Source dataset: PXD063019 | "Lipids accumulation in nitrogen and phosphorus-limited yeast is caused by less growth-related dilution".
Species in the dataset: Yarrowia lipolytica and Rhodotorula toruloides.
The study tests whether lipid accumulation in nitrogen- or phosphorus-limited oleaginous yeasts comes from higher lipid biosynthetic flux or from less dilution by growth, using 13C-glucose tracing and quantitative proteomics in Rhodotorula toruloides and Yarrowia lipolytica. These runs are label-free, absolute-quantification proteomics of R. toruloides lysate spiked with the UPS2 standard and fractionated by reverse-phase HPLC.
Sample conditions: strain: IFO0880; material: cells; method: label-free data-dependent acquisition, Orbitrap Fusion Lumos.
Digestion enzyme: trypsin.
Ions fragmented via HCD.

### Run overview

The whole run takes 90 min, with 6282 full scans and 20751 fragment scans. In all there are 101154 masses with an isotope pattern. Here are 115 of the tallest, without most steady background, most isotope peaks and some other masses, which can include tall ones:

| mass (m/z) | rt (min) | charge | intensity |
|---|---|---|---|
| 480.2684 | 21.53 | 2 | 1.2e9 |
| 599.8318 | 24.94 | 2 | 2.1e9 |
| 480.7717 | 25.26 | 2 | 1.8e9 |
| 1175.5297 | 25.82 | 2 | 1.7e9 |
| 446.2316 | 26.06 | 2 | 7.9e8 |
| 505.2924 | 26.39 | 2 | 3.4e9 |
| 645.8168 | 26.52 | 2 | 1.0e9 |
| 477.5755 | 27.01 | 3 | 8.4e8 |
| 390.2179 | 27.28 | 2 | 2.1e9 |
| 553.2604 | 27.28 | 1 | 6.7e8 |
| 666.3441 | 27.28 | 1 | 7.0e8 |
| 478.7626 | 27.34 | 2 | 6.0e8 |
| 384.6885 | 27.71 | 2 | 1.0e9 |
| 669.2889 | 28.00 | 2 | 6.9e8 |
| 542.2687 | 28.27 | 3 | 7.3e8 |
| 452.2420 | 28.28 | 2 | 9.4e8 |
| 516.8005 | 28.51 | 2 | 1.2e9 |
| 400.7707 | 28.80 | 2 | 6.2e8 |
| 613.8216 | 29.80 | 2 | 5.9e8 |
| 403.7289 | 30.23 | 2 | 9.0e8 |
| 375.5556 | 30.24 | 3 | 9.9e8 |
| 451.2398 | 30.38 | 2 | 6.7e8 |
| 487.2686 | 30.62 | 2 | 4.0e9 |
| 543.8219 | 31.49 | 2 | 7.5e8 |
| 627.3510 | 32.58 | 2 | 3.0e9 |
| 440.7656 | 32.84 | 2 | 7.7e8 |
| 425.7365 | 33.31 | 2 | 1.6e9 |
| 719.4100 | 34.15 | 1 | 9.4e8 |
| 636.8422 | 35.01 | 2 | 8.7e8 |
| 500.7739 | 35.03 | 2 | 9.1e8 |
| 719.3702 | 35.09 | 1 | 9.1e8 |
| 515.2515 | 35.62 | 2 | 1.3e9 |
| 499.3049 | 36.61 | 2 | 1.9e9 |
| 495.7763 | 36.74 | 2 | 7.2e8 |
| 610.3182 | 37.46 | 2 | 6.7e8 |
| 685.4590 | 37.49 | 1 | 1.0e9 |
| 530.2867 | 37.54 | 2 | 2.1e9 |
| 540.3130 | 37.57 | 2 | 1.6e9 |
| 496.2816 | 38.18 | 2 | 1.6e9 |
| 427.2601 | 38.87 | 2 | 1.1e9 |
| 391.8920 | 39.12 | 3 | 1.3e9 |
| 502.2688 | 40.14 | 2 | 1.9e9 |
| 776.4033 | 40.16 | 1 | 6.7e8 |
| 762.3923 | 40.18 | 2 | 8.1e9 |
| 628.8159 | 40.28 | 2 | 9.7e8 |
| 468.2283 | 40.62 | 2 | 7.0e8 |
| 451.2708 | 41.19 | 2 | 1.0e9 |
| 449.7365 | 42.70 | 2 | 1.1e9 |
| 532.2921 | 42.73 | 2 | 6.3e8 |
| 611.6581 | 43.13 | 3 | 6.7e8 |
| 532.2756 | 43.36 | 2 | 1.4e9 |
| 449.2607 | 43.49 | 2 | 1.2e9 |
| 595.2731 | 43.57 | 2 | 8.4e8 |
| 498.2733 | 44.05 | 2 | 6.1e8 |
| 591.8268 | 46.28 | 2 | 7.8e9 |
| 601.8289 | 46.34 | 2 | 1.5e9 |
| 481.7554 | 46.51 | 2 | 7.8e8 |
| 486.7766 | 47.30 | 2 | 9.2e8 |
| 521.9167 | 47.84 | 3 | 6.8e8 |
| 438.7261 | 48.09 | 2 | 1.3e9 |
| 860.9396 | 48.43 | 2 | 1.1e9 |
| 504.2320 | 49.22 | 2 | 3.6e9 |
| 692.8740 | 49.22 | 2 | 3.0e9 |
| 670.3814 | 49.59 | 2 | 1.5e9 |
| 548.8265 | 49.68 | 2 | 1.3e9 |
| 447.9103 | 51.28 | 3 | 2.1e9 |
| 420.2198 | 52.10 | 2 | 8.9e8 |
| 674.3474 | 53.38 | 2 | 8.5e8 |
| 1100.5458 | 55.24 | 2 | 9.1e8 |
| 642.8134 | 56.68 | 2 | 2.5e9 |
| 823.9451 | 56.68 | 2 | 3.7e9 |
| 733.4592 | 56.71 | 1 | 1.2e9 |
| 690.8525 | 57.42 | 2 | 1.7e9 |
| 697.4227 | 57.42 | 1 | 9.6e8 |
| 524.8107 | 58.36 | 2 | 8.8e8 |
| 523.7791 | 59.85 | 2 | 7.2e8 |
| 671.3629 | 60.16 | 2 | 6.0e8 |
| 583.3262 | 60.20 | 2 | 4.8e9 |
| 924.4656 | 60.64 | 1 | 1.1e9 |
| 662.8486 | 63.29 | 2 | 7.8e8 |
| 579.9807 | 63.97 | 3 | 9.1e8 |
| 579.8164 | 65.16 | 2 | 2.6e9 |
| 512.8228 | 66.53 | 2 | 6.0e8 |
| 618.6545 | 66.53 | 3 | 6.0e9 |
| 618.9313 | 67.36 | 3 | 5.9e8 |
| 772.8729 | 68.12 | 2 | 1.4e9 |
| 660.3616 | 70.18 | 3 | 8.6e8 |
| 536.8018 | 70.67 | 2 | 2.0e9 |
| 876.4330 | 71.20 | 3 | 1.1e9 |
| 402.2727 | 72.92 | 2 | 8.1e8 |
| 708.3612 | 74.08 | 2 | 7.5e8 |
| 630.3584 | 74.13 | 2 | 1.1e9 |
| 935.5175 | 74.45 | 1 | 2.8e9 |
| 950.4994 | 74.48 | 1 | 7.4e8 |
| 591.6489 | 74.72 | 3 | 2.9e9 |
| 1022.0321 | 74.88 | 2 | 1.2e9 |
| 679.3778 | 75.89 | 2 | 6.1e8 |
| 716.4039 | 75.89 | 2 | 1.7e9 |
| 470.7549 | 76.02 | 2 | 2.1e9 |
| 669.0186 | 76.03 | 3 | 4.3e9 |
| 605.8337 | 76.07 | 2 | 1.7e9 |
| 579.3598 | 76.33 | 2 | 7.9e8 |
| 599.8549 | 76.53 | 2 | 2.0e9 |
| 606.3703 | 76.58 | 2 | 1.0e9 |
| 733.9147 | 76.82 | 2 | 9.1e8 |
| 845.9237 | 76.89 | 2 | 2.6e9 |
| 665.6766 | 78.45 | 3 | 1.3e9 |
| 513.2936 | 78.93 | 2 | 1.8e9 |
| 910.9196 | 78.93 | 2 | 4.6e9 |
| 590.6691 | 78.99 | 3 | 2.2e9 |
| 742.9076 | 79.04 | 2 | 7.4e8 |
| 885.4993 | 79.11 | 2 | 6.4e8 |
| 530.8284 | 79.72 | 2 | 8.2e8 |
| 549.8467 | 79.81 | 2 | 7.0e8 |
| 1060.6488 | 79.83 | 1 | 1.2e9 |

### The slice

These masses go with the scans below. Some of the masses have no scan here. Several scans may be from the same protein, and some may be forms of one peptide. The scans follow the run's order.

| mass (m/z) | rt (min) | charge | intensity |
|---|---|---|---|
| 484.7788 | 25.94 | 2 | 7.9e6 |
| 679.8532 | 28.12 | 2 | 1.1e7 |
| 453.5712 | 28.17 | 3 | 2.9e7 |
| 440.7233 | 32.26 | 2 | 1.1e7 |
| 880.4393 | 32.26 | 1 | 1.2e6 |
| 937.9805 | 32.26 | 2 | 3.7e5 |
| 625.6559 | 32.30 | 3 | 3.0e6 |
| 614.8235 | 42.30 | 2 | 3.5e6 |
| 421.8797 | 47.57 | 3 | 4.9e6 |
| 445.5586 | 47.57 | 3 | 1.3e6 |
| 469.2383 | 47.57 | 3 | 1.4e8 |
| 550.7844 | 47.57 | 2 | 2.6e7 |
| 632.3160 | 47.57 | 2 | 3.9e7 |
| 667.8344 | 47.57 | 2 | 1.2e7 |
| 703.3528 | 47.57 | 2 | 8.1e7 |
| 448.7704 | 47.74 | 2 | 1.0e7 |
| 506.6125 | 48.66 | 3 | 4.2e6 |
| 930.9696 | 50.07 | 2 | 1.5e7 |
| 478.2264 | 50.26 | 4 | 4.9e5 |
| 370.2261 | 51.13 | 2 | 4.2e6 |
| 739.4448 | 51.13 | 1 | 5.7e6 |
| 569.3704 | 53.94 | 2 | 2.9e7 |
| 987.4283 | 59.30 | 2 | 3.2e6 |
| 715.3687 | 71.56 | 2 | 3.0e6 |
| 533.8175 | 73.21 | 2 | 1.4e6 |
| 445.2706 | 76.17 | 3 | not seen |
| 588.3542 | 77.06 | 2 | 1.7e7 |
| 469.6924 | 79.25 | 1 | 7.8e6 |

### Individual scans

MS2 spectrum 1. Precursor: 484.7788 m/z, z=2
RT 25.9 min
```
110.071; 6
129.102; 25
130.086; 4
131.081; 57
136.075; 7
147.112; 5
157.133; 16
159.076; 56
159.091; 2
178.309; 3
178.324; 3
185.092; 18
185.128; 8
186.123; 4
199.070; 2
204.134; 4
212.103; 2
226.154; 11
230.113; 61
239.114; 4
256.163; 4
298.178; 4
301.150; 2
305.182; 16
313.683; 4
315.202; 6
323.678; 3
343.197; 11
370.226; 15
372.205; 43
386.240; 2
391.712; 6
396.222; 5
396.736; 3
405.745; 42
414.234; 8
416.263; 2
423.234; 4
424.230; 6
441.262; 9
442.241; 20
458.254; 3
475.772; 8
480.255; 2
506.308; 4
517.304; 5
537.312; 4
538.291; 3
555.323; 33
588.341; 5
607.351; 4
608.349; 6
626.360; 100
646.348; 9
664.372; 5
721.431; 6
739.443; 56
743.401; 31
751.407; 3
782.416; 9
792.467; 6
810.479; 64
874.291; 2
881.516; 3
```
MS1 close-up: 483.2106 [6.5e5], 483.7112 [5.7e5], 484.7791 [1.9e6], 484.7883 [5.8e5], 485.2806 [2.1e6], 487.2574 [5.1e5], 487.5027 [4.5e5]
Assignment: SAALHKVDK - tentative or SAAHLKVDK - doubtful
Annotated peaks (top candidate): y1 at 147.11, y5 at 626.36, y5^2+ at 313.68, y6 at 739.44, y6^2+ at 370.23, y7 at 810.48, y7^2+ at 405.75, y8 at 881.52, y8^2+ at 441.26, b2 at 159.08, b3 at 230.11, b4 at 343.20, b5 at 480.26, b6 at 608.35, y1-H2O at 129.10, y1-NH3 at 130.09, y6-H2O at 721.43, y7-H2O at 792.47, y7-H2O^2+ at 396.74, b3-H2O at 212.10, a2 at 131.08, a4 at 315.20, prec-H2O^2+ at 475.77, int(AL-CO) at 157.13, int(AL) at 185.13, int(AAL) at 256.16, imm(H) at 110.07
Probably mixed in: ESYATAVAR (2+, m/z 484.24): y4 at 416.26, y5 at 517.30, y6 at 588.34, y7 at 751.41

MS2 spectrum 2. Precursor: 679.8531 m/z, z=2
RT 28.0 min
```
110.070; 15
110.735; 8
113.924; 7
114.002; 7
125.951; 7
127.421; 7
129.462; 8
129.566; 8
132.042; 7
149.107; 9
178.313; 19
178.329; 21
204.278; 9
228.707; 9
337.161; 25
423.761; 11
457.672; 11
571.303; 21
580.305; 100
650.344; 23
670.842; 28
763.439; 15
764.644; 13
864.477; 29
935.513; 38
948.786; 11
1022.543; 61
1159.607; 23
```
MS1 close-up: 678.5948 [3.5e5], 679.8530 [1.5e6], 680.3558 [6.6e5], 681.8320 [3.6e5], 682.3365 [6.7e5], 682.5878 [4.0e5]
Assignment: AQHSATLSSLSTR - confident
Annotated peaks: y6 at 650.34, y8 at 864.48, y9 at 935.51, y10 at 1022.54, y11 at 1159.61, y11^2+ at 580.31, b3 at 337.16, y11-H2O^2+ at 571.30, prec-H2O^2+ at 670.84, imm(H) at 110.07

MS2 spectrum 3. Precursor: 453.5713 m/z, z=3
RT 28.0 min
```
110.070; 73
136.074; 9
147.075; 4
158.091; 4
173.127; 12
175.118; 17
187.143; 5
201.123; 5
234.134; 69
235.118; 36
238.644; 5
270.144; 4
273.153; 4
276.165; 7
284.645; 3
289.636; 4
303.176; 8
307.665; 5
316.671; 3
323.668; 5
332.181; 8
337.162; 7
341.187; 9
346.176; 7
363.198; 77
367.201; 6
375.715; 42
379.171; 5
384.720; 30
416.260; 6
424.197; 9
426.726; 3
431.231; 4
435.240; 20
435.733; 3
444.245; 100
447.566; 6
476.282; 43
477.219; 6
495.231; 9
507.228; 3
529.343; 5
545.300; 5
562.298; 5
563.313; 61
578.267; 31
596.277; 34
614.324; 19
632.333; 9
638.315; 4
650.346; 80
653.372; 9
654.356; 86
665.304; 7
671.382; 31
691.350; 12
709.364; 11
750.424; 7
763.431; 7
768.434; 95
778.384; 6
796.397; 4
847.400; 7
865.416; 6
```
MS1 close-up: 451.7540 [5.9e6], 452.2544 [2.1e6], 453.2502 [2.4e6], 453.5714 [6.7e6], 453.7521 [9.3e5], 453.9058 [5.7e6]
Assignment: AQHSATLSSLSTR - confident
Annotated peaks: y1 at 175.12, y2 at 276.17, y3 at 363.20, y4 at 476.28, y4^2+ at 238.64, y5 at 563.31, y6 at 650.35, y7 at 763.43, b3 at 337.16, b4 at 424.20, b5 at 495.23, b6 at 596.28, b7 at 709.36, b8 at 796.40, y1-NH3 at 158.09, y3-NH3 at 346.18, y5-H2O at 545.30, y5-H2O^2+ at 273.15, y6-H2O at 632.33, y6-H2O^2+ at 316.67, b5-H2O at 477.22, b6-H2O at 578.27, b6-H2O^2+ at 289.64, b7-H2O at 691.35, b8-H2O at 778.38, b9-H2O at 865.42, prec-H2O^3+ at 447.57, int(LS-CO) at 173.13, int(LS) at 201.12, imm(H) at 110.07

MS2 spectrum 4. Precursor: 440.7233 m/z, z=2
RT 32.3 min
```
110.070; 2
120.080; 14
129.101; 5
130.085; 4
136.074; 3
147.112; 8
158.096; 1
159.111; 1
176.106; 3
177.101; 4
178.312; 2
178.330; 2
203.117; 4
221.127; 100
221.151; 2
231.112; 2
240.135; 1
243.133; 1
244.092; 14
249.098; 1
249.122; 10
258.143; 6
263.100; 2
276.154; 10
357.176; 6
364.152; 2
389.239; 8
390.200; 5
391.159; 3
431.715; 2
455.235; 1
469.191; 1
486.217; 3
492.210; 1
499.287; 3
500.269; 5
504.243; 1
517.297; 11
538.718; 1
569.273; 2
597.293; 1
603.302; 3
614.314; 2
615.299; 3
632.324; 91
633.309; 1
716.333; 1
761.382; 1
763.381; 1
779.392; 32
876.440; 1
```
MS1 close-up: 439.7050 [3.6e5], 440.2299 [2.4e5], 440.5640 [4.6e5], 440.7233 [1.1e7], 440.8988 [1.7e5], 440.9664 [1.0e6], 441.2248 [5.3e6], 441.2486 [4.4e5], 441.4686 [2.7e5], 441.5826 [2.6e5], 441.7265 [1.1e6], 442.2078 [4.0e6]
Assignment: TFDQLEK - confident
Annotated peaks: y1 at 147.11, y2 at 276.15, y3 at 389.24, y4 at 517.30, y5 at 632.32, y6 at 779.39, y6^2+ at 390.20, b2 at 249.12, b3 at 364.15, b4 at 492.21, y1-H2O at 129.10, y1-NH3 at 130.09, y2-H2O at 258.14, y4-H2O at 499.29, y4-NH3 at 500.27, y5-H2O at 614.31, y5-NH3 at 615.30, y6-H2O at 761.38, b2-H2O at 231.11, a2 at 221.13, prec-H2O^2+ at 431.72, int(LE) at 243.13, int(DQ) at 244.09, int(FD) at 263.10, int(DQL) at 357.18, int(FDQ) at 391.16, int(DQLE) at 486.22, int(FDQL) at 504.24, imm(F) at 120.08

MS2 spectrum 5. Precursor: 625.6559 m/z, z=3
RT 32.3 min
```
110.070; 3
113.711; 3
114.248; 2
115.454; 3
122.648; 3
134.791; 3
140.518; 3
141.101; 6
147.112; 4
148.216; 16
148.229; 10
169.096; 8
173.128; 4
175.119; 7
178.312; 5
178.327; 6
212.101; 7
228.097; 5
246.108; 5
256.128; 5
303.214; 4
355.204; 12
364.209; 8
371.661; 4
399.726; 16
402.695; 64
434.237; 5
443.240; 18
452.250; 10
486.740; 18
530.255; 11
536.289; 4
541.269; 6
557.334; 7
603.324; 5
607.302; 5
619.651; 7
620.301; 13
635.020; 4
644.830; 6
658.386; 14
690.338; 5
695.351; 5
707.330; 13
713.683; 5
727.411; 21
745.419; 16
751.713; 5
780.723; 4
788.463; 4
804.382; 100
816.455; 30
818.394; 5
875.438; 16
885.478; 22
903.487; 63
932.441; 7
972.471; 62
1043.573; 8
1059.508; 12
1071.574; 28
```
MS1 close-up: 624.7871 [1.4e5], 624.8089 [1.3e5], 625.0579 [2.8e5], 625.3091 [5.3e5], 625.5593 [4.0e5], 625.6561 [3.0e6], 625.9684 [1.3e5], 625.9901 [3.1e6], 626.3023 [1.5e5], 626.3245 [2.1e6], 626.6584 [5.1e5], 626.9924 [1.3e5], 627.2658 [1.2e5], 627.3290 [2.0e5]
Assignment: RISSLTSASPAPSTTQDR - confident
Annotated peaks: y1 at 175.12, y5 at 620.30, y6 at 707.33, y7 at 804.38, y7^2+ at 402.70, y9 at 972.47, y9^2+ at 486.74, y10 at 1059.51, y10^2+ at 530.26, b5 at 557.33, b6 at 658.39, b7 at 745.42, b8 at 816.46, b9 at 903.49, b9^2+ at 452.25, b11 at 1071.57, b11^2+ at 536.29, b7-H2O at 727.41, b7-H2O^2+ at 364.21, b8-H2O^2+ at 399.73, b9-H2O at 885.48, b9-H2O^2+ at 443.24, a8 at 788.46, prec-H2O^3+ at 619.65, int(PA-CO) at 141.10, int(PA) at 169.10, int(SAS-H2O) at 228.10, int(SAS) at 246.11, int(ASP) at 256.13

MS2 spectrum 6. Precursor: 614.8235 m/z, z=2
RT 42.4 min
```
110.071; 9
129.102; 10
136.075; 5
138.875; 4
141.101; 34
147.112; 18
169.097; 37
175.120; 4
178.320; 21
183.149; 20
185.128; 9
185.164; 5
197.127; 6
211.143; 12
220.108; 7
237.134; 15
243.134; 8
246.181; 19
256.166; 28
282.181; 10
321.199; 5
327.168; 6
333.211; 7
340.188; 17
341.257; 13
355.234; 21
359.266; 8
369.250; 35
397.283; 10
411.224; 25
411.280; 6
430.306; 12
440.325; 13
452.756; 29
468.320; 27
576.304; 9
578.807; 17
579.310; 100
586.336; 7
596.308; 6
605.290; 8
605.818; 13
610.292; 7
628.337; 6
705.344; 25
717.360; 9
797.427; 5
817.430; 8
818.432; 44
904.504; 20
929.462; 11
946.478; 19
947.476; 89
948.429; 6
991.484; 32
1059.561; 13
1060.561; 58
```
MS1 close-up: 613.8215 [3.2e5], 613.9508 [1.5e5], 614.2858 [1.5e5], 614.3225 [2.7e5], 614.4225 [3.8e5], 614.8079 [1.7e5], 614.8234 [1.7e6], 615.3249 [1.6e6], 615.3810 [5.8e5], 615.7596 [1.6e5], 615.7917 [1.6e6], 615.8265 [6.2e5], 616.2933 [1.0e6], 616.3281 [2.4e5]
Assignment: APIELENESVK - confident
Annotated peaks: y1 at 147.11, y2 at 246.18, y3 at 333.21, y5 at 576.30, y6 at 705.34, y7 at 818.43, y8 at 947.48, y9 at 1060.56, y10^2+ at 579.31, b2 at 169.10, b3 at 282.18, b4 at 411.22, y1-H2O at 129.10, y8-H2O at 929.46, a2 at 141.10, prec-H2O^2+ at 605.82, int(PI-CO) at 183.15, int(PI) at 211.14, int(IE) at 243.13, int(PIE) at 340.19

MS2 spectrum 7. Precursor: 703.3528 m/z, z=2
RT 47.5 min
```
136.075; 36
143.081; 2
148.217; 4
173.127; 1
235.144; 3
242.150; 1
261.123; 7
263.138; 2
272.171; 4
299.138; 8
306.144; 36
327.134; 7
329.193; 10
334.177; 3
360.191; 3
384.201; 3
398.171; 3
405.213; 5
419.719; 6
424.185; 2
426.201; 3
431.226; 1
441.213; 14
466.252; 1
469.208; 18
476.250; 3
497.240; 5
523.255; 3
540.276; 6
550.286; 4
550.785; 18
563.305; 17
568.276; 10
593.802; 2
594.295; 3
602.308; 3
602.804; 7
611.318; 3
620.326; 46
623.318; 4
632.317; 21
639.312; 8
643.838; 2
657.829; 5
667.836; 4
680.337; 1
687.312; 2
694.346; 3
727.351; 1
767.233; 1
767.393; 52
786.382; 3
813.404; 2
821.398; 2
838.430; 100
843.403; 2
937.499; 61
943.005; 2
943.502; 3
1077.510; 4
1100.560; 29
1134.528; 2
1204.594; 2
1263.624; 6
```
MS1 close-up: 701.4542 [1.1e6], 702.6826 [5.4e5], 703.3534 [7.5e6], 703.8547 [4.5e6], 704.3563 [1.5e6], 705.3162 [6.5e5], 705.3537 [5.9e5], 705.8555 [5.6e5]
Assignment: AAYYVAFGPHGPR - confident
Annotated peaks: y2 at 272.17, y3 at 329.19, y4 at 466.25, y5 at 563.31, y6 at 620.33, y7 at 767.39, y7^2+ at 384.20, y8 at 838.43, y8^2+ at 419.72, y9 at 937.50, y10 at 1100.56, y10^2+ at 550.79, y11 at 1263.62, y11^2+ at 632.32, y12^2+ at 667.84, b2 at 143.08, b3 at 306.14, b4 at 469.21, b5 at 568.28, b6 at 639.31, b7 at 786.38, b8 at 843.40, b10 at 1077.51, b11 at 1134.53, y8-NH3 at 821.40, a4 at 441.21, a6 at 611.32, prec-H2O^2+ at 694.35, int(YV-CO) at 235.14, int(YV) at 263.14, int(YY-CO) at 299.14, int(YY) at 327.13, int(YVA) at 334.18, int(AYY) at 398.17, int(YYV) at 426.20, int(AYYV) at 497.24, imm(Y) at 136.08

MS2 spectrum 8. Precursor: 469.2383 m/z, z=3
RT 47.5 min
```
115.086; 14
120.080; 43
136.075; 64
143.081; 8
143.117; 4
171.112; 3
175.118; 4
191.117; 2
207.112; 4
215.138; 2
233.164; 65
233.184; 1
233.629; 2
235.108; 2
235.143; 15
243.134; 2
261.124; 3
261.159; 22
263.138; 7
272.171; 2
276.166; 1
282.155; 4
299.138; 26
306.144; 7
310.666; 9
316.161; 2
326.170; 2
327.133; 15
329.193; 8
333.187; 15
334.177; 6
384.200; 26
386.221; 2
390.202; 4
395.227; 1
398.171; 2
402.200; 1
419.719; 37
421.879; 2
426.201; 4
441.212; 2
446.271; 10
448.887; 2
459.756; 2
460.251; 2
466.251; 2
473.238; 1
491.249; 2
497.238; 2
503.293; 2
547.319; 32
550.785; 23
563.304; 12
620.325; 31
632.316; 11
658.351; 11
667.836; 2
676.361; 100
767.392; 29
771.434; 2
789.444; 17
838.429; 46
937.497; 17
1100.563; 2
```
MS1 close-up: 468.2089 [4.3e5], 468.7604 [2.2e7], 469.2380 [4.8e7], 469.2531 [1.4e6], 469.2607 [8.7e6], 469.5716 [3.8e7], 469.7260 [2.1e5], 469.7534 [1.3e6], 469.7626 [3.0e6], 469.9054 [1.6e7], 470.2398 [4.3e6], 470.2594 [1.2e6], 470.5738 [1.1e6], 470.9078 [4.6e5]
Same neutral mass as scan 7, in a different charge state and at about the same time. Recurring here: scan 7's y7^2+, y8, y8^2+, y9, y10, y10^2+, y11^2+ and y12^2+.
Assignment: AAYYVAFGPHGPR - confident
Annotated peaks: y1 at 175.12, y2 at 272.17, y3 at 329.19, y4 at 466.25, y4^2+ at 233.63, y5 at 563.30, y5^2+ at 282.16, y6 at 620.33, y6^2+ at 310.67, y7 at 767.39, y7^2+ at 384.20, y8 at 838.43, y8^2+ at 419.72, y9 at 937.50, y10 at 1100.56, y10^2+ at 550.79, y11^2+ at 632.32, y11^3+ at 421.88, y12^2+ at 667.84, b2 at 143.08, b3 at 306.14, a2 at 115.09, int(VA-CO) at 143.12, int(VA) at 171.11, int(AY-CO) at 207.11, int(AY) at 235.11, int(YV-CO) at 235.14, int(YV) at 263.14, int(YY-CO) at 299.14, int(YY) at 327.13, int(YVA) at 334.18, int(AYY) at 398.17, int(YYV) at 426.20, int(AYYV) at 497.24, imm(F) at 120.08, imm(Y) at 136.08

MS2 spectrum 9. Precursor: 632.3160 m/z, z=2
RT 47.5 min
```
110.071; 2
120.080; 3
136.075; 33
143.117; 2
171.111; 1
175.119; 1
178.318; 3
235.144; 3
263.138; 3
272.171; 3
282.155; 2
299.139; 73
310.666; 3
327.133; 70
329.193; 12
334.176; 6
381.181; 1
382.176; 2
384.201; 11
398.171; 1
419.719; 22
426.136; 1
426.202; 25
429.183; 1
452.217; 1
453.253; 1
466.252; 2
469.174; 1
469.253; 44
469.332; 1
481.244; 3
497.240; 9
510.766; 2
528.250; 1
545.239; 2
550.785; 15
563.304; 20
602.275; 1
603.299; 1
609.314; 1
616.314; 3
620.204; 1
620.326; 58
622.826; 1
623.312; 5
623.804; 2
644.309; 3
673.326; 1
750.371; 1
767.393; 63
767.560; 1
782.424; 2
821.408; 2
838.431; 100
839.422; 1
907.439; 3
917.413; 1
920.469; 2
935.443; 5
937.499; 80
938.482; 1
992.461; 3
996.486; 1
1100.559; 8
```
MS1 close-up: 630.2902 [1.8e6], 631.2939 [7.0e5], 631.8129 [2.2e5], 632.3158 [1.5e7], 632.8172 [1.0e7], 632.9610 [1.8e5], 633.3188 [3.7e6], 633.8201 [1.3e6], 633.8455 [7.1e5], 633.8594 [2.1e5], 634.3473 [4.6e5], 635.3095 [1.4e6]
Against scan 7, the neutral mass is about 142.07 Da lighter. The two peak together, so the shorter may have broken off the longer in the ion source. The peaks in common include that scan's y6, y7, y7^2+, y8, y8^2+, y9, y10 and y10^2+. Shifted by that mass: scan 7's b4 to 327.13 (b2 here), b5 to 426.20 (b3 here), b6 to 497.24 (b4 here), b7 to 644.31 (b5 here), b10 to 935.44 (b8 here).
Assignment: YYVAFGPHGPR - confident
Annotated peaks: y1 at 175.12, y2 at 272.17, y3 at 329.19, y4 at 466.25, y5 at 563.30, y5^2+ at 282.16, y6 at 620.33, y6^2+ at 310.67, y7 at 767.39, y7^2+ at 384.20, y8 at 838.43, y8^2+ at 419.72, y9 at 937.50, y9^2+ at 469.25, y10 at 1100.56, y10^2+ at 550.79, b2 at 327.13, b3 at 426.20, b4 at 497.24, b5 at 644.31, b8 at 935.44, b9 at 992.46, y6-NH3 at 603.30, y7-NH3 at 750.37, y8-NH3 at 821.41, y9-NH3 at 920.47, a2 at 299.14, a5 at 616.31, a8 at 907.44, prec-H2O^2+ at 623.31, prec-NH3^2+ at 623.80, int(VA-CO) at 143.12, int(VA) at 171.11, int(YV-CO) at 235.14, int(YV) at 263.14, int(YVA) at 334.18, int(YVAF) at 481.24, imm(H) at 110.07, imm(F) at 120.08, imm(Y) at 136.08

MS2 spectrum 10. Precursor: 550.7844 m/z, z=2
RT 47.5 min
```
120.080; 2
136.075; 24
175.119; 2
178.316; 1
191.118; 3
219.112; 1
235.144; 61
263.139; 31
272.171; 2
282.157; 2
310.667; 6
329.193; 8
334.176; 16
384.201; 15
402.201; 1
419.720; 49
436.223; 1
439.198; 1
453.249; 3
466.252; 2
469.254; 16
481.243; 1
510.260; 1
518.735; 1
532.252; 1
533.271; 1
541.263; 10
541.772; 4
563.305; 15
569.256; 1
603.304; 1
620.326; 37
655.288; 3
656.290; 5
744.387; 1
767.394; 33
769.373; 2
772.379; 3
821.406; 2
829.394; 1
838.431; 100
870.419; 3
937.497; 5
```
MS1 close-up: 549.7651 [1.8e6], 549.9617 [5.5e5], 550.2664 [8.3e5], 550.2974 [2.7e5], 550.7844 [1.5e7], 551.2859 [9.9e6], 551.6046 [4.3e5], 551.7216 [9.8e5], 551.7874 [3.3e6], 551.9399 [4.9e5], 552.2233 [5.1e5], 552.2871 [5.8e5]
Against scan 9, this peptide measures about 163.06 Da lighter. The two peak together, so the shorter may have broken off the longer in the ion source. Shared peaks include that scan's y6, y6^2+, y7, y7^2+, y8, y8^2+, y9 and y9^2+. Moved by the same mass: that scan's b3 to 263.14 (b2 here), b4 to 334.18 (b3 here), b5 to 481.24 (b4 here), b8 to 772.38 (b7 here), b9 to 829.39 (b8 here).
Assignment: YVAFGPHGPR - confident
Annotated peaks: y1 at 175.12, y2 at 272.17, y3 at 329.19, y4 at 466.25, y5 at 563.31, y5^2+ at 282.16, y6 at 620.33, y6^2+ at 310.67, y7 at 767.39, y7^2+ at 384.20, y8 at 838.43, y8^2+ at 419.72, y9 at 937.50, y9^2+ at 469.25, b2 at 263.14, b3 at 334.18, b4 at 481.24, b7 at 772.38, b8 at 829.39, y6-NH3 at 603.30, y8-NH3 at 821.41, a2 at 235.14, a4 at 453.25, a7 at 744.39, int(AF-CO) at 191.12, int(AF) at 219.11, imm(F) at 120.08, imm(Y) at 136.08

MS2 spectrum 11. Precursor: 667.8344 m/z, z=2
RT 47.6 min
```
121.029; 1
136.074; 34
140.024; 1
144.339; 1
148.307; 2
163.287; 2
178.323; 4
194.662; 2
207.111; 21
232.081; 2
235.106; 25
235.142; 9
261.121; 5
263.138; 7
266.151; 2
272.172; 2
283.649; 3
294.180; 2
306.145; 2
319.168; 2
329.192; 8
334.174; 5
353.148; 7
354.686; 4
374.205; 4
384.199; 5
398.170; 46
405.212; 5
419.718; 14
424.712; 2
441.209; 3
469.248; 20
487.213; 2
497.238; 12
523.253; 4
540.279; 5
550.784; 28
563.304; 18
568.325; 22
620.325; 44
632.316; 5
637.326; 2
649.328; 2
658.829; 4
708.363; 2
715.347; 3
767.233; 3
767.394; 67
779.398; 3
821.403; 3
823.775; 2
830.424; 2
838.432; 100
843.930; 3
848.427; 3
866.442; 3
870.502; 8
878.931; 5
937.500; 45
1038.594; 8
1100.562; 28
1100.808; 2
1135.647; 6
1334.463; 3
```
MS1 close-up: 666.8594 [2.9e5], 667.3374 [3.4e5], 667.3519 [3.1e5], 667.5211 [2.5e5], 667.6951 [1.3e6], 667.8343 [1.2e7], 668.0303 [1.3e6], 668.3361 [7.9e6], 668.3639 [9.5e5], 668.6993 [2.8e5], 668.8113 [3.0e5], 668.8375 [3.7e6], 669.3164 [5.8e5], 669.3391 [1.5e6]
Against scan 9, this peptide measures about 71.04 Da heavier. The two peak together, so the shorter may have broken off the longer in the ion source. The peaks in common include that scan's y7, y7^2+, y8, y8^2+, y9, y9^2+, y10 and y10^2+. Moved by the same mass: that scan's b2 to 398.17 (b3 here), b3 to 497.24 (b4 here), b5 to 715.35 (b6 here).
Assignment: AYYVAFGPHGPR - confident
Annotated peaks: y2 at 272.17, y3 at 329.19, y5 at 563.30, y6 at 620.33, y7 at 767.39, y7^2+ at 384.20, y8 at 838.43, y8^2+ at 419.72, y9 at 937.50, y9^2+ at 469.25, y10 at 1100.56, y10^2+ at 550.78, y11^2+ at 632.32, b2 at 235.11, b3 at 398.17, b4 at 497.24, b6 at 715.35, y8-NH3 at 821.40, a2 at 207.11, prec-H2O^2+ at 658.83, int(YV-CO) at 235.14, int(YV) at 263.14, int(YVA) at 334.17, imm(Y) at 136.07

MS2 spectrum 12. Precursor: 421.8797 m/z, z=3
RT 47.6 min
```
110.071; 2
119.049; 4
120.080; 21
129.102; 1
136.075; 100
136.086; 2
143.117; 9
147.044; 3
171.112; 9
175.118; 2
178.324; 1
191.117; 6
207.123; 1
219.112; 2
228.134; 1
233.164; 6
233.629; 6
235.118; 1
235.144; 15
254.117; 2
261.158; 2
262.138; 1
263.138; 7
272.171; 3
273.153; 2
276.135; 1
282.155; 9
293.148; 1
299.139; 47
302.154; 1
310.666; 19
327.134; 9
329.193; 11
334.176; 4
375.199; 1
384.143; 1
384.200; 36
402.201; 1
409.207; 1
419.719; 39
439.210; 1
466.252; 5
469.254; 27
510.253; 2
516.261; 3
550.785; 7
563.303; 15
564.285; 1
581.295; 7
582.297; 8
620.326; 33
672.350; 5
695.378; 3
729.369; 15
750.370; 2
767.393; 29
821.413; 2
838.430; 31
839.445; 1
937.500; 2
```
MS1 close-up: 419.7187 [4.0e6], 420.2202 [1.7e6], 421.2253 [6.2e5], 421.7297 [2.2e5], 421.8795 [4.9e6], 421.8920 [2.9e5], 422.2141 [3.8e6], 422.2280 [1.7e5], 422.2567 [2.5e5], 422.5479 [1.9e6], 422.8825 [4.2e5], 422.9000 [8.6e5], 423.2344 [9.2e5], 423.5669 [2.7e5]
Same neutral mass as scan 9, in a different charge state and at about the same time. Recurring here: scan 9's y6^2+, y7, y7^2+, y8, y8^2+, y9, y9^2+ and y10^2+.
Assignment: YYVAFGPHGPR - confident
Annotated peaks: y1 at 175.12, y2 at 272.17, y3 at 329.19, y4 at 466.25, y4^2+ at 233.63, y5 at 563.30, y5^2+ at 282.16, y6 at 620.33, y6^2+ at 310.67, y7 at 767.39, y7^2+ at 384.20, y8 at 838.43, y8^2+ at 419.72, y9 at 937.50, y9^2+ at 469.25, y10^2+ at 550.79, b2 at 327.13, y6-NH3^2+ at 302.15, y7-NH3 at 750.37, a2 at 299.14, int(VA-CO) at 143.12, int(VA) at 171.11, int(AF-CO) at 191.12, int(PH-CO) at 207.12, int(AF) at 219.11, int(PH) at 235.12, int(YV-CO) at 235.14, int(YV) at 263.14, int(AFG) at 276.14, int(YVA) at 334.18, int(FGPH) at 439.21, imm(H) at 110.07, imm(F) at 120.08, imm(Y) at 136.08

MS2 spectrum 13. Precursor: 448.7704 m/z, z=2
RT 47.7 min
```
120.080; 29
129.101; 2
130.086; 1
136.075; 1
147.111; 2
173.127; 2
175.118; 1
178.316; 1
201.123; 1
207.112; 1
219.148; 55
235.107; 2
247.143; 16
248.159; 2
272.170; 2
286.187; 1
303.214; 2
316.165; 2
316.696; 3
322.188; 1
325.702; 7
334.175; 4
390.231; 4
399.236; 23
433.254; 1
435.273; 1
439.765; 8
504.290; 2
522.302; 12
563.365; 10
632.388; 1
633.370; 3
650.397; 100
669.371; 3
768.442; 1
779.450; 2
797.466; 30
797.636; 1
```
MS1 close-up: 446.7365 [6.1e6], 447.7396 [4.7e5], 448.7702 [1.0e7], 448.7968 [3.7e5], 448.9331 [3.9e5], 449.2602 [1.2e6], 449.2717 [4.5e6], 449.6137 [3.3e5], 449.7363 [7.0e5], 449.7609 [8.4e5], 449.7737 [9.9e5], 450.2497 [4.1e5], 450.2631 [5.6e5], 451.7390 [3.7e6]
Assignment: VFSIFRK - confident
Annotated peaks: y1 at 147.11, y2 at 303.21, y4 at 563.37, y5 at 650.40, y5^2+ at 325.70, y6 at 797.47, y6^2+ at 399.24, b2 at 247.14, b3 at 334.18, y1-H2O at 129.10, y1-NH3 at 130.09, y2-NH3 at 286.19, y3-NH3 at 433.25, y5-H2O at 632.39, y5-NH3 at 633.37, y5-H2O^2+ at 316.70, y6-H2O at 779.45, y6-H2O^2+ at 390.23, b3-H2O at 316.17, a2 at 219.15, prec-H2O^2+ at 439.77, int(SI-CO) at 173.13, int(SI) at 201.12, int(FS-CO) at 207.11, int(FS) at 235.11, int(SIFR) at 504.29, imm(F) at 120.08

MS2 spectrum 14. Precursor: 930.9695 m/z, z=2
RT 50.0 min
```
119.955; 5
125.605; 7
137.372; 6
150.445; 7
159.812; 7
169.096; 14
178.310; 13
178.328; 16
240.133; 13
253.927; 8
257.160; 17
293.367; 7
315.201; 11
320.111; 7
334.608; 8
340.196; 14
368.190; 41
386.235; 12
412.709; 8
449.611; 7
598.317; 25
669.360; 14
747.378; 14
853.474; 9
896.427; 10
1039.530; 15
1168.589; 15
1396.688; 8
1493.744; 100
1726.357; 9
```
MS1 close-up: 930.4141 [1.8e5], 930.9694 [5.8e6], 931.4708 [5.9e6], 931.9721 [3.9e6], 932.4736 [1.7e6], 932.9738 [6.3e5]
Assignment: PAAQPEVEADLAAPDAPAK - confident
Annotated peaks: y3 at 315.20, y4 at 386.24, y6 at 598.32, y7 at 669.36, y9 at 853.47, y11 at 1039.53, y12 at 1168.59, y14 at 1396.69, y15 at 1493.74, y15^2+ at 747.38, b2 at 169.10, b3 at 240.13, b4 at 368.19, a4 at 340.20

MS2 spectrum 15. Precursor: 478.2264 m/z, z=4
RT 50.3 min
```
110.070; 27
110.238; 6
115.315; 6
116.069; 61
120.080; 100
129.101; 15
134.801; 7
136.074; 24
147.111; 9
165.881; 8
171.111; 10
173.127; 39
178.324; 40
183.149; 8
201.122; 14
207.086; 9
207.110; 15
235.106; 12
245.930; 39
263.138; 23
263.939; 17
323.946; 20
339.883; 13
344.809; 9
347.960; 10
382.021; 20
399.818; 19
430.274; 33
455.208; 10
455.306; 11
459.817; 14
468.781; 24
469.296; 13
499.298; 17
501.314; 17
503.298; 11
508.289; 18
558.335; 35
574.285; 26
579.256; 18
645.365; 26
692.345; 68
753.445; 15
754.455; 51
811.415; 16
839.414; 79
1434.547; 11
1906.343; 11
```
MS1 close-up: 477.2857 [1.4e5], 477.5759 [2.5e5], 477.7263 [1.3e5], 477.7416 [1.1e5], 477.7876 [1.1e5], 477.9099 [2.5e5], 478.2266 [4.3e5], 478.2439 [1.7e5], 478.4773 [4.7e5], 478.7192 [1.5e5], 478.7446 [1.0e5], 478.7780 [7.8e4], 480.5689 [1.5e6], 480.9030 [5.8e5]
Assignment: not identified

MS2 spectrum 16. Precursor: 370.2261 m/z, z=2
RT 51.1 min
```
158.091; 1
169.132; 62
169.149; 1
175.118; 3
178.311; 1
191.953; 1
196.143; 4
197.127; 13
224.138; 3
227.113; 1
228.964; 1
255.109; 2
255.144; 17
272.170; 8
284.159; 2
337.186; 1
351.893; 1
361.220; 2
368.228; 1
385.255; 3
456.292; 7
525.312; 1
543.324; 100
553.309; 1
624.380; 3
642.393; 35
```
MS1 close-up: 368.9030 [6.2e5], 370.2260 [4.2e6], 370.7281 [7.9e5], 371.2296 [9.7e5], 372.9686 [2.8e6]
Assignment: PVSAIPR - confident
Annotated peaks: y1 at 175.12, y2 at 272.17, y3 at 385.26, y4 at 456.29, y5 at 543.32, y6 at 642.39, b2 at 197.13, b3 at 284.16, y1-NH3 at 158.09, y2-NH3 at 255.14, y3-NH3 at 368.23, y5-H2O at 525.31, y6-H2O at 624.38, b4-H2O at 337.19, a2 at 169.13, prec-H2O^2+ at 361.22

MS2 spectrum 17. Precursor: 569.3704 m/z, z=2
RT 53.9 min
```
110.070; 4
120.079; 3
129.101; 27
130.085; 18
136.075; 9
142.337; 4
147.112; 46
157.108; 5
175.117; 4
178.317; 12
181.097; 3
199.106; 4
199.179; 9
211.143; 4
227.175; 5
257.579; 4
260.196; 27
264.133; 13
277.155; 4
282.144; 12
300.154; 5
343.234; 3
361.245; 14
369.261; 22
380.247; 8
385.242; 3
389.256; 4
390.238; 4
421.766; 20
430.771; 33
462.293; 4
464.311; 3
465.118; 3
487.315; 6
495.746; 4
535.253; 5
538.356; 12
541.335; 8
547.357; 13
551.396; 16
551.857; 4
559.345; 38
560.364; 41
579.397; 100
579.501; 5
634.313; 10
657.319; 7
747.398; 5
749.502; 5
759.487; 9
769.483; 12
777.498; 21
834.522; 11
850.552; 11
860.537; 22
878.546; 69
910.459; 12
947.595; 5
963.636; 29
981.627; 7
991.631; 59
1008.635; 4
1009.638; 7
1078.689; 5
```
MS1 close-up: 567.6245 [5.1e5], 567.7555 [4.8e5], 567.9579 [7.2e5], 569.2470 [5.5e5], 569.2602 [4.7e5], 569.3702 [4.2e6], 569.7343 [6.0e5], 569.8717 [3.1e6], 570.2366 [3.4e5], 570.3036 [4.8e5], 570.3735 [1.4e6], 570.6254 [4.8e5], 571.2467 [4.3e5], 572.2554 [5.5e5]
Assignment: RLVPIPTTLK - confident
Annotated peaks: y1 at 147.11, y2 at 260.20, y3 at 361.25, y4 at 462.29, y5 at 559.35, y7 at 769.48, y7^2+ at 385.24, y9 at 981.63, b3 at 369.26, b5 at 579.40, b7 at 777.50, b7^2+ at 389.26, b8 at 878.55, b9 at 991.63, y1-H2O at 129.10, y1-NH3 at 130.09, y3-H2O at 343.23, y5-H2O at 541.34, b7-H2O at 759.49, b7-H2O^2+ at 380.25, b8-H2O at 860.54, b8-H2O^2+ at 430.77, b9-H2O^2+ at 487.32, a7 at 749.50, a8 at 850.55, a9 at 963.64, prec-H2O^2+ at 560.36, int(PT-H2O) at 181.10, int(PT) at 199.11, int(PI) at 211.14, int(PTT-H2O) at 282.14, int(PTT) at 300.15
Probably mixed in: ILYIVASSDR (2+, m/z 568.82): y1 at 175.12, b2 at 227.18, b3 at 390.24, y6 at 634.31, y7 at 747.40, y8 at 910.46

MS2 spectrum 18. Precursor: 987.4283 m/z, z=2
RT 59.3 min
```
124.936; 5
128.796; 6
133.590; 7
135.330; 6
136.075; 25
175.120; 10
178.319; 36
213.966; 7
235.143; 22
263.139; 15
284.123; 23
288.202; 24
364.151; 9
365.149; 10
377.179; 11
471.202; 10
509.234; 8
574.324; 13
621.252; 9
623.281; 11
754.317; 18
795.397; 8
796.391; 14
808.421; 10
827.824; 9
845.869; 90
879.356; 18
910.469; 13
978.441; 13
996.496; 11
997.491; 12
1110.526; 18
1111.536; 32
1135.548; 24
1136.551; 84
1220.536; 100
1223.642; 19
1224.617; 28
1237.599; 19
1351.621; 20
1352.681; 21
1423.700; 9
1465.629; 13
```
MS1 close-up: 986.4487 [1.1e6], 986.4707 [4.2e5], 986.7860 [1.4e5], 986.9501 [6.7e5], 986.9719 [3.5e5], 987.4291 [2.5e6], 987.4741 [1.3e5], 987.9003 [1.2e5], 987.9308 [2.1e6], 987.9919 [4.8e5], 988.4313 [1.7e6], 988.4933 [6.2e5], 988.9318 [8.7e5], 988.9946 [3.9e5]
Assignment: PGEPGANMPMLSGGMGEGER - fairly confident
Annotated peaks: y1 at 175.12, y9 at 879.36, y12 at 1220.54, y14 at 1465.63, y17^2+ at 845.87, b3 at 284.12, b6 at 509.23, b7 at 623.28, b8 at 754.32, int(PGANM) at 471.20

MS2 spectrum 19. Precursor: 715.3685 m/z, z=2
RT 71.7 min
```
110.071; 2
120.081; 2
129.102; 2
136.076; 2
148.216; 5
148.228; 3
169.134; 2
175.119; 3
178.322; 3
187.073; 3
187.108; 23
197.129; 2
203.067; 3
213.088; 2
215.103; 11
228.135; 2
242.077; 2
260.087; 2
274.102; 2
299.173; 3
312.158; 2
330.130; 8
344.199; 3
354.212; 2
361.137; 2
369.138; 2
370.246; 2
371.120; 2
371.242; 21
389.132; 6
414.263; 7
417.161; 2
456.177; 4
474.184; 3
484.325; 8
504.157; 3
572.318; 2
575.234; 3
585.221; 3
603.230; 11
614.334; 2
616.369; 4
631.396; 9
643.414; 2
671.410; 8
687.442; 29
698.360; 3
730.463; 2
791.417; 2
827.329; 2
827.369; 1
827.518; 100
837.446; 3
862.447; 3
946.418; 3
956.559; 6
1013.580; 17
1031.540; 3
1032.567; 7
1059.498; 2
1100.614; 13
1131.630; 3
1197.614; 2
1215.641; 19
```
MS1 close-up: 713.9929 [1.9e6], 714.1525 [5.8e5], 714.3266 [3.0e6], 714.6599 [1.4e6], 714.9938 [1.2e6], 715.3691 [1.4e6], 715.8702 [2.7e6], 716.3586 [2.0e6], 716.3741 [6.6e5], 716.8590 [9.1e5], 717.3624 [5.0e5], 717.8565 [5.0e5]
Assignment: DVDSGEPVFLPVR - confident
Annotated peaks: y1 at 175.12, y3 at 371.24, y4 at 484.33, y5 at 631.40, y6 at 730.46, y7 at 827.52, y7^2+ at 414.26, y8 at 956.56, y9 at 1013.58, y10 at 1100.61, y11 at 1215.64, b2 at 215.10, b3 at 330.13, b4 at 417.16, b5 at 474.18, b6 at 603.23, b9 at 946.42, b10 at 1059.50, y3-NH3 at 354.21, b5-H2O at 456.18, b6-H2O at 585.22, a2 at 187.11, a6 at 575.23, int(PV-CO) at 169.13, int(GE) at 187.07, int(PV) at 197.13, int(DS) at 203.07, int(DSG-H2O) at 242.08, int(DSG) at 260.09, int(SGE) at 274.10, int(PVF) at 344.20, int(DSGE) at 389.13, imm(F) at 120.08

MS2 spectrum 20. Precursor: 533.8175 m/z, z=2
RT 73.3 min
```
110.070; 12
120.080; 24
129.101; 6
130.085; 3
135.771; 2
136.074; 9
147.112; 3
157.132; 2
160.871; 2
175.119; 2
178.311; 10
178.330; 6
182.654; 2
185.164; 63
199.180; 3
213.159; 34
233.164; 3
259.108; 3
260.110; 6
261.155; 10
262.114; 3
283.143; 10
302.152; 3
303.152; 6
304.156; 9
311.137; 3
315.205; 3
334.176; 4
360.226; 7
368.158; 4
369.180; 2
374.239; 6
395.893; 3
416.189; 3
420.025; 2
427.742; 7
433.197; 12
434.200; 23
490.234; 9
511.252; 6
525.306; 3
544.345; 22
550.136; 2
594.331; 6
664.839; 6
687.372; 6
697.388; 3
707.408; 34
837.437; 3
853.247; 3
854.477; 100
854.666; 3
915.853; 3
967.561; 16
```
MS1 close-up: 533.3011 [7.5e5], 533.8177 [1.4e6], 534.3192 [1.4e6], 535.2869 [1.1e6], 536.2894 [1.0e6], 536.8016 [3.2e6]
Assignment: VLFYGILNK - fairly confident or VLFYGLINK - doubtful
Annotated peaks (top candidate): y1 at 147.11, y2 at 261.16, y3 at 374.24, y5 at 544.35, y6 at 707.41, y7 at 854.48, y7^2+ at 427.74, y8 at 967.56, b2 at 213.16, b3 at 360.23, y1-H2O at 129.10, y1-NH3 at 130.09, a2 at 185.16, prec-NH3^2+ at 525.31, int(FY-CO) at 283.14, int(FY) at 311.14, int(YGI) at 334.18, int(FYG) at 368.16, imm(F) at 120.08, imm(Y) at 136.07

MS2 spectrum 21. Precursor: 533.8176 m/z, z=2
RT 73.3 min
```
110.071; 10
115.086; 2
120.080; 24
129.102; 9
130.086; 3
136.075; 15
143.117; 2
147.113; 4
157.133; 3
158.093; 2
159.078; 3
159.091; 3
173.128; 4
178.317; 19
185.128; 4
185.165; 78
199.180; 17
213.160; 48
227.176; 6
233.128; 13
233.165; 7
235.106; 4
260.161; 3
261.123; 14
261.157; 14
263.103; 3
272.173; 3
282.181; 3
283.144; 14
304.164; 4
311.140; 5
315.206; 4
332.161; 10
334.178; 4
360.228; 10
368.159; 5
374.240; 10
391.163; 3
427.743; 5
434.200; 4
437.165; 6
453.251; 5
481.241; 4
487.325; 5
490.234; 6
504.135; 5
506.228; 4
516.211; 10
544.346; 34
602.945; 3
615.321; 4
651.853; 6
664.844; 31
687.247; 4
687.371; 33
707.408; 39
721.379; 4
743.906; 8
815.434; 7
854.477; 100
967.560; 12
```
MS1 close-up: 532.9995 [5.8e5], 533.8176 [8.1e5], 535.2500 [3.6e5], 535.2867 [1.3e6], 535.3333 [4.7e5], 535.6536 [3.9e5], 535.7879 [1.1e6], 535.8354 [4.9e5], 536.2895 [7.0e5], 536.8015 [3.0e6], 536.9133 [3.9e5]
Same precursor as scan 20 and at about the same time. Recurring here: scan 20's y1, y2, y3, y5, y6, y7, y7^2+ and y8.
Assignment: VLFYGILNK - fairly confident or VLFYGLINK - doubtful
Annotated peaks (top candidate): y1 at 147.11, y2 at 261.16, y3 at 374.24, y4 at 487.33, y5 at 544.35, y6 at 707.41, y7 at 854.48, y7^2+ at 427.74, y8 at 967.56, b2 at 213.16, b3 at 360.23, y1-H2O at 129.10, y1-NH3 at 130.09, a2 at 185.17, int(IL-CO) at 199.18, int(IL) at 227.18, int(FY-CO) at 283.14, int(FY) at 311.14, int(YGI) at 334.18, int(FYG) at 368.16, int(LFYG) at 481.24, imm(F) at 120.08, imm(Y) at 136.08

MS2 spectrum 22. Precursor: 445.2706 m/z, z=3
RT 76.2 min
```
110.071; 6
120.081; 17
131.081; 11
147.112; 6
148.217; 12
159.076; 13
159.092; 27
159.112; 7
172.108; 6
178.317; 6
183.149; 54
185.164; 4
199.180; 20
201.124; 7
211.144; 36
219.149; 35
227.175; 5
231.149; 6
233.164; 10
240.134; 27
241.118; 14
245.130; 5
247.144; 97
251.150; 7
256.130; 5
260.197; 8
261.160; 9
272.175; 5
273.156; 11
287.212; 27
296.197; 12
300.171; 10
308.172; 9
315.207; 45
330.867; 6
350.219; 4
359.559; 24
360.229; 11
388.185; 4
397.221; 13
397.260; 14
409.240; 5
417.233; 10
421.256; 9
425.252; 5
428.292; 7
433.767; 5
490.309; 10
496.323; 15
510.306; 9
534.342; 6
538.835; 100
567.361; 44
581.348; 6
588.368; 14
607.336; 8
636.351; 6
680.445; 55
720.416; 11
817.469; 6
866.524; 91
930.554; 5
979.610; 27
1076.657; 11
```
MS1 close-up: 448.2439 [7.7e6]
Assignment: ASVPLWLAVHLK - confident
Annotated peaks: y1 at 147.11, y2 at 260.20, y3 at 397.26, y4 at 496.32, y5 at 567.36, y6 at 680.45, y7 at 866.52, y7^2+ at 433.77, y8 at 979.61, y8^2+ at 490.31, y9 at 1076.66, y9^2+ at 538.84, y9^3+ at 359.56, y10^2+ at 588.37, b2 at 159.08, y7-NH3^2+ at 425.25, b3-H2O at 240.13, b6-H2O at 636.35, a2 at 131.08, int(PL-CO) at 183.15, int(PL) at 211.14, int(HL) at 251.15, int(LW-CO) at 272.18, int(LW) at 300.17, int(AVH) at 308.17, int(VHL) at 350.22, int(PLW) at 397.22, int(LAVH) at 421.26, int(PLWL) at 510.31, int(PLWLA) at 581.35, imm(H) at 110.07, imm(W) at 159.09

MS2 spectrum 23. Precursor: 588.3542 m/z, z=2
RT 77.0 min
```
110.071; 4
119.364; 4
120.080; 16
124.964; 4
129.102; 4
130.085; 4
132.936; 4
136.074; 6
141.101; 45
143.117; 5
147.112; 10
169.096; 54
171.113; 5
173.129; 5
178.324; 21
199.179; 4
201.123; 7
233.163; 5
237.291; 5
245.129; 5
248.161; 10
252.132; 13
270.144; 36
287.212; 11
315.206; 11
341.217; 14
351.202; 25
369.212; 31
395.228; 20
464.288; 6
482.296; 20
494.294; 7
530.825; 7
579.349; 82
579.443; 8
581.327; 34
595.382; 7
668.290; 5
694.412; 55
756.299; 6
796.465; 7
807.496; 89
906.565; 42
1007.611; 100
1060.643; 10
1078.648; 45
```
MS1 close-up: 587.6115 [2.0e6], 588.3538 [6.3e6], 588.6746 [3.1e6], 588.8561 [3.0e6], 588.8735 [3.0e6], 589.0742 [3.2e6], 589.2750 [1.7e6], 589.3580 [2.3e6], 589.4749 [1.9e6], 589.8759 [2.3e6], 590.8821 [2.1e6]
Assignment: no peptide assigned

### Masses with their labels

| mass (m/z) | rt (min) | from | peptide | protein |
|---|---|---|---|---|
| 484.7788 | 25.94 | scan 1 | SAALHKVDK (only a guess) | - |
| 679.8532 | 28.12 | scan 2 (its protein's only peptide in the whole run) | AQHSATLSSLSTR | BY PROTMAP: gi|472586126|gb|EMS23654.1| Legume-like lectin [Rhodosporidium toruloides NP11] gi|647397790|emb|CDR41054.1| RHTO0S05e11254g1_1 [Rhodosporidium toruloides] (A0A0K3CSZ4) (rests on one peptide) |
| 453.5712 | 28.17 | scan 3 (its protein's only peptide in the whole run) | AQHSATLSSLSTR | BY PROTMAP: gi|472586126|gb|EMS23654.1| Legume-like lectin [Rhodosporidium toruloides NP11] gi|647397790|emb|CDR41054.1| RHTO0S05e11254g1_1 [Rhodosporidium toruloides] (A0A0K3CSZ4) (rests on one peptide) |
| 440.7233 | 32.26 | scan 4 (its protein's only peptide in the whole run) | TFDQLEK | Glycerol-3-phosphate dehydrogenase [NAD(+)] (A0A0K3CDD5) (rests on one peptide) |
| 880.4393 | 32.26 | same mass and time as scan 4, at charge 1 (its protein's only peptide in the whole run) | TFDQLEK | Glycerol-3-phosphate dehydrogenase [NAD(+)] (A0A0K3CDD5) (rests on one peptide) |
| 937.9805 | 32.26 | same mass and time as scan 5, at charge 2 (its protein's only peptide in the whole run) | RISSLTSASPAPSTTQDR | BY PROTMAP: gi|472585368|gb|EMS22922.1| WD repeat protein [Rhodosporidium toruloides NP11] gi|647399522|emb|CDR44370.1| RHTO0S09e03180g1_1 [Rhodosporidium toruloides] (A0A0K3CRS0) (rests on one peptide) |
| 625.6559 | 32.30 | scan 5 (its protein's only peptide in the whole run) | RISSLTSASPAPSTTQDR | BY PROTMAP: gi|472585368|gb|EMS22922.1| WD repeat protein [Rhodosporidium toruloides NP11] gi|647399522|emb|CDR44370.1| RHTO0S09e03180g1_1 [Rhodosporidium toruloides] (A0A0K3CRS0) (rests on one peptide) |
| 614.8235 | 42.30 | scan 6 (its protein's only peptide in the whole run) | APIELENESVK | RHTO0S27e01244g1_1 (A0A061BJC4) (rests on one peptide) |
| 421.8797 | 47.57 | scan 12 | YYVAFGPHGPR | Cytochrome c oxidase subunit IV (A0A2T0AC31) |
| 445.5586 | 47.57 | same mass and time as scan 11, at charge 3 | AYYVAFGPHGPR | Cytochrome c oxidase subunit IV (A0A2T0AC31) |
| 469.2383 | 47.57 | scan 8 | AAYYVAFGPHGPR | Cytochrome c oxidase subunit IV (A0A2T0AC31) |
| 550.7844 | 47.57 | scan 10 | YVAFGPHGPR | Cytochrome c oxidase subunit IV (A0A2T0AC31) |
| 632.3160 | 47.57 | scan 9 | YYVAFGPHGPR | Cytochrome c oxidase subunit IV (A0A2T0AC31) |
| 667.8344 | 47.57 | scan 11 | AYYVAFGPHGPR | Cytochrome c oxidase subunit IV (A0A2T0AC31) |
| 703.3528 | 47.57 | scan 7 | AAYYVAFGPHGPR | Cytochrome c oxidase subunit IV (A0A2T0AC31) |
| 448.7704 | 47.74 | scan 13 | VFSIFRK | Uncharacterized protein (A0A2T0ACQ0) |
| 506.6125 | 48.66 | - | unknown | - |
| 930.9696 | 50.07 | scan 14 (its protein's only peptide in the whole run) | PAAQPEVEADLAAPDAPAK | BY PROTMAP: gi|472584191|gb|EMS21797.1| RNA-binding protein [Rhodosporidium toruloides NP11] (A0A0K3CL48) (rests on one peptide) |
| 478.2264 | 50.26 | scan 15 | unknown | - |
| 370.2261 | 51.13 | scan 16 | PVSAIPR | BY PROTMAP: gi|342319468|gb|EGU11416.1| Anaphase promoting complex subunit 1 [Rhodotorula glutinis ATCC 204091] (A0A0K3CPK3) |
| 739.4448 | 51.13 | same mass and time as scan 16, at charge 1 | PVSAIPR | BY PROTMAP: gi|342319468|gb|EGU11416.1| Anaphase promoting complex subunit 1 [Rhodotorula glutinis ATCC 204091] (A0A0K3CPK3) |
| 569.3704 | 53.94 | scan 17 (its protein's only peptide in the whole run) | RLVPIPTTLK | Aminotransferase (A0A2S9ZZX2) (rests on one peptide) |
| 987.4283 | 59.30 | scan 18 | PGEPGANMPMLSGGMGEGER | Uncharacterized protein (A0A2T0ACQ0) |
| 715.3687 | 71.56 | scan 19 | DVDSGEPVFLPVR | BY PROTMAP: gi|342319468|gb|EGU11416.1| Anaphase promoting complex subunit 1 [Rhodotorula glutinis ATCC 204091] (A0A0K3CPK3) |
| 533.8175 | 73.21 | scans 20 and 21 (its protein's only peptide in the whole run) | VLFYGILNK | BY PROTMAP: gi|472585619|gb|EMS23170.1| O-acetyltransferase [Rhodosporidium toruloides NP11] gi|647400695|emb|CDR46374.1| RHTO0S12e03818g1_1 [Rhodosporidium toruloides] (A0A0K3CTX8) (rests on one peptide) |
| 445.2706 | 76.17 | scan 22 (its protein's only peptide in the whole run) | ASVPLWLAVHLK | DNA replication complex GINS protein PSF2 (A0A511KNP5) (rests on one peptide) |
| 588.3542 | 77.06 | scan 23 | unknown | - |
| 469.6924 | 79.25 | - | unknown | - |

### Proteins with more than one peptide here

- Scans 7, 8, 9, 10, 11 and 12: 4 peptides of Cytochrome c oxidase subunit IV (AAT19DRAFT_13628, A0A2T0AC31). These scans cover residues 68-80 of its 155 residues.
- Scans 13 and 18: 2 peptides of Uncharacterized protein (AAT19DRAFT_12807, A0A2T0ACQ0). These scans cover residues 2-8 and 49-68 of its 93 residues.
- Scans 16 and 19: 2 peptides of BY PROTMAP: gi|342319468|gb|EGU11416.1| Anaphase promoting complex subunit 1 [Rhodotorula glutinis ATCC 204091] (FGENESH: predicted gene_13.71, A0A0K3CPK3). These scans cover residues 13-19 and 1737-1749 of its 2117 residues.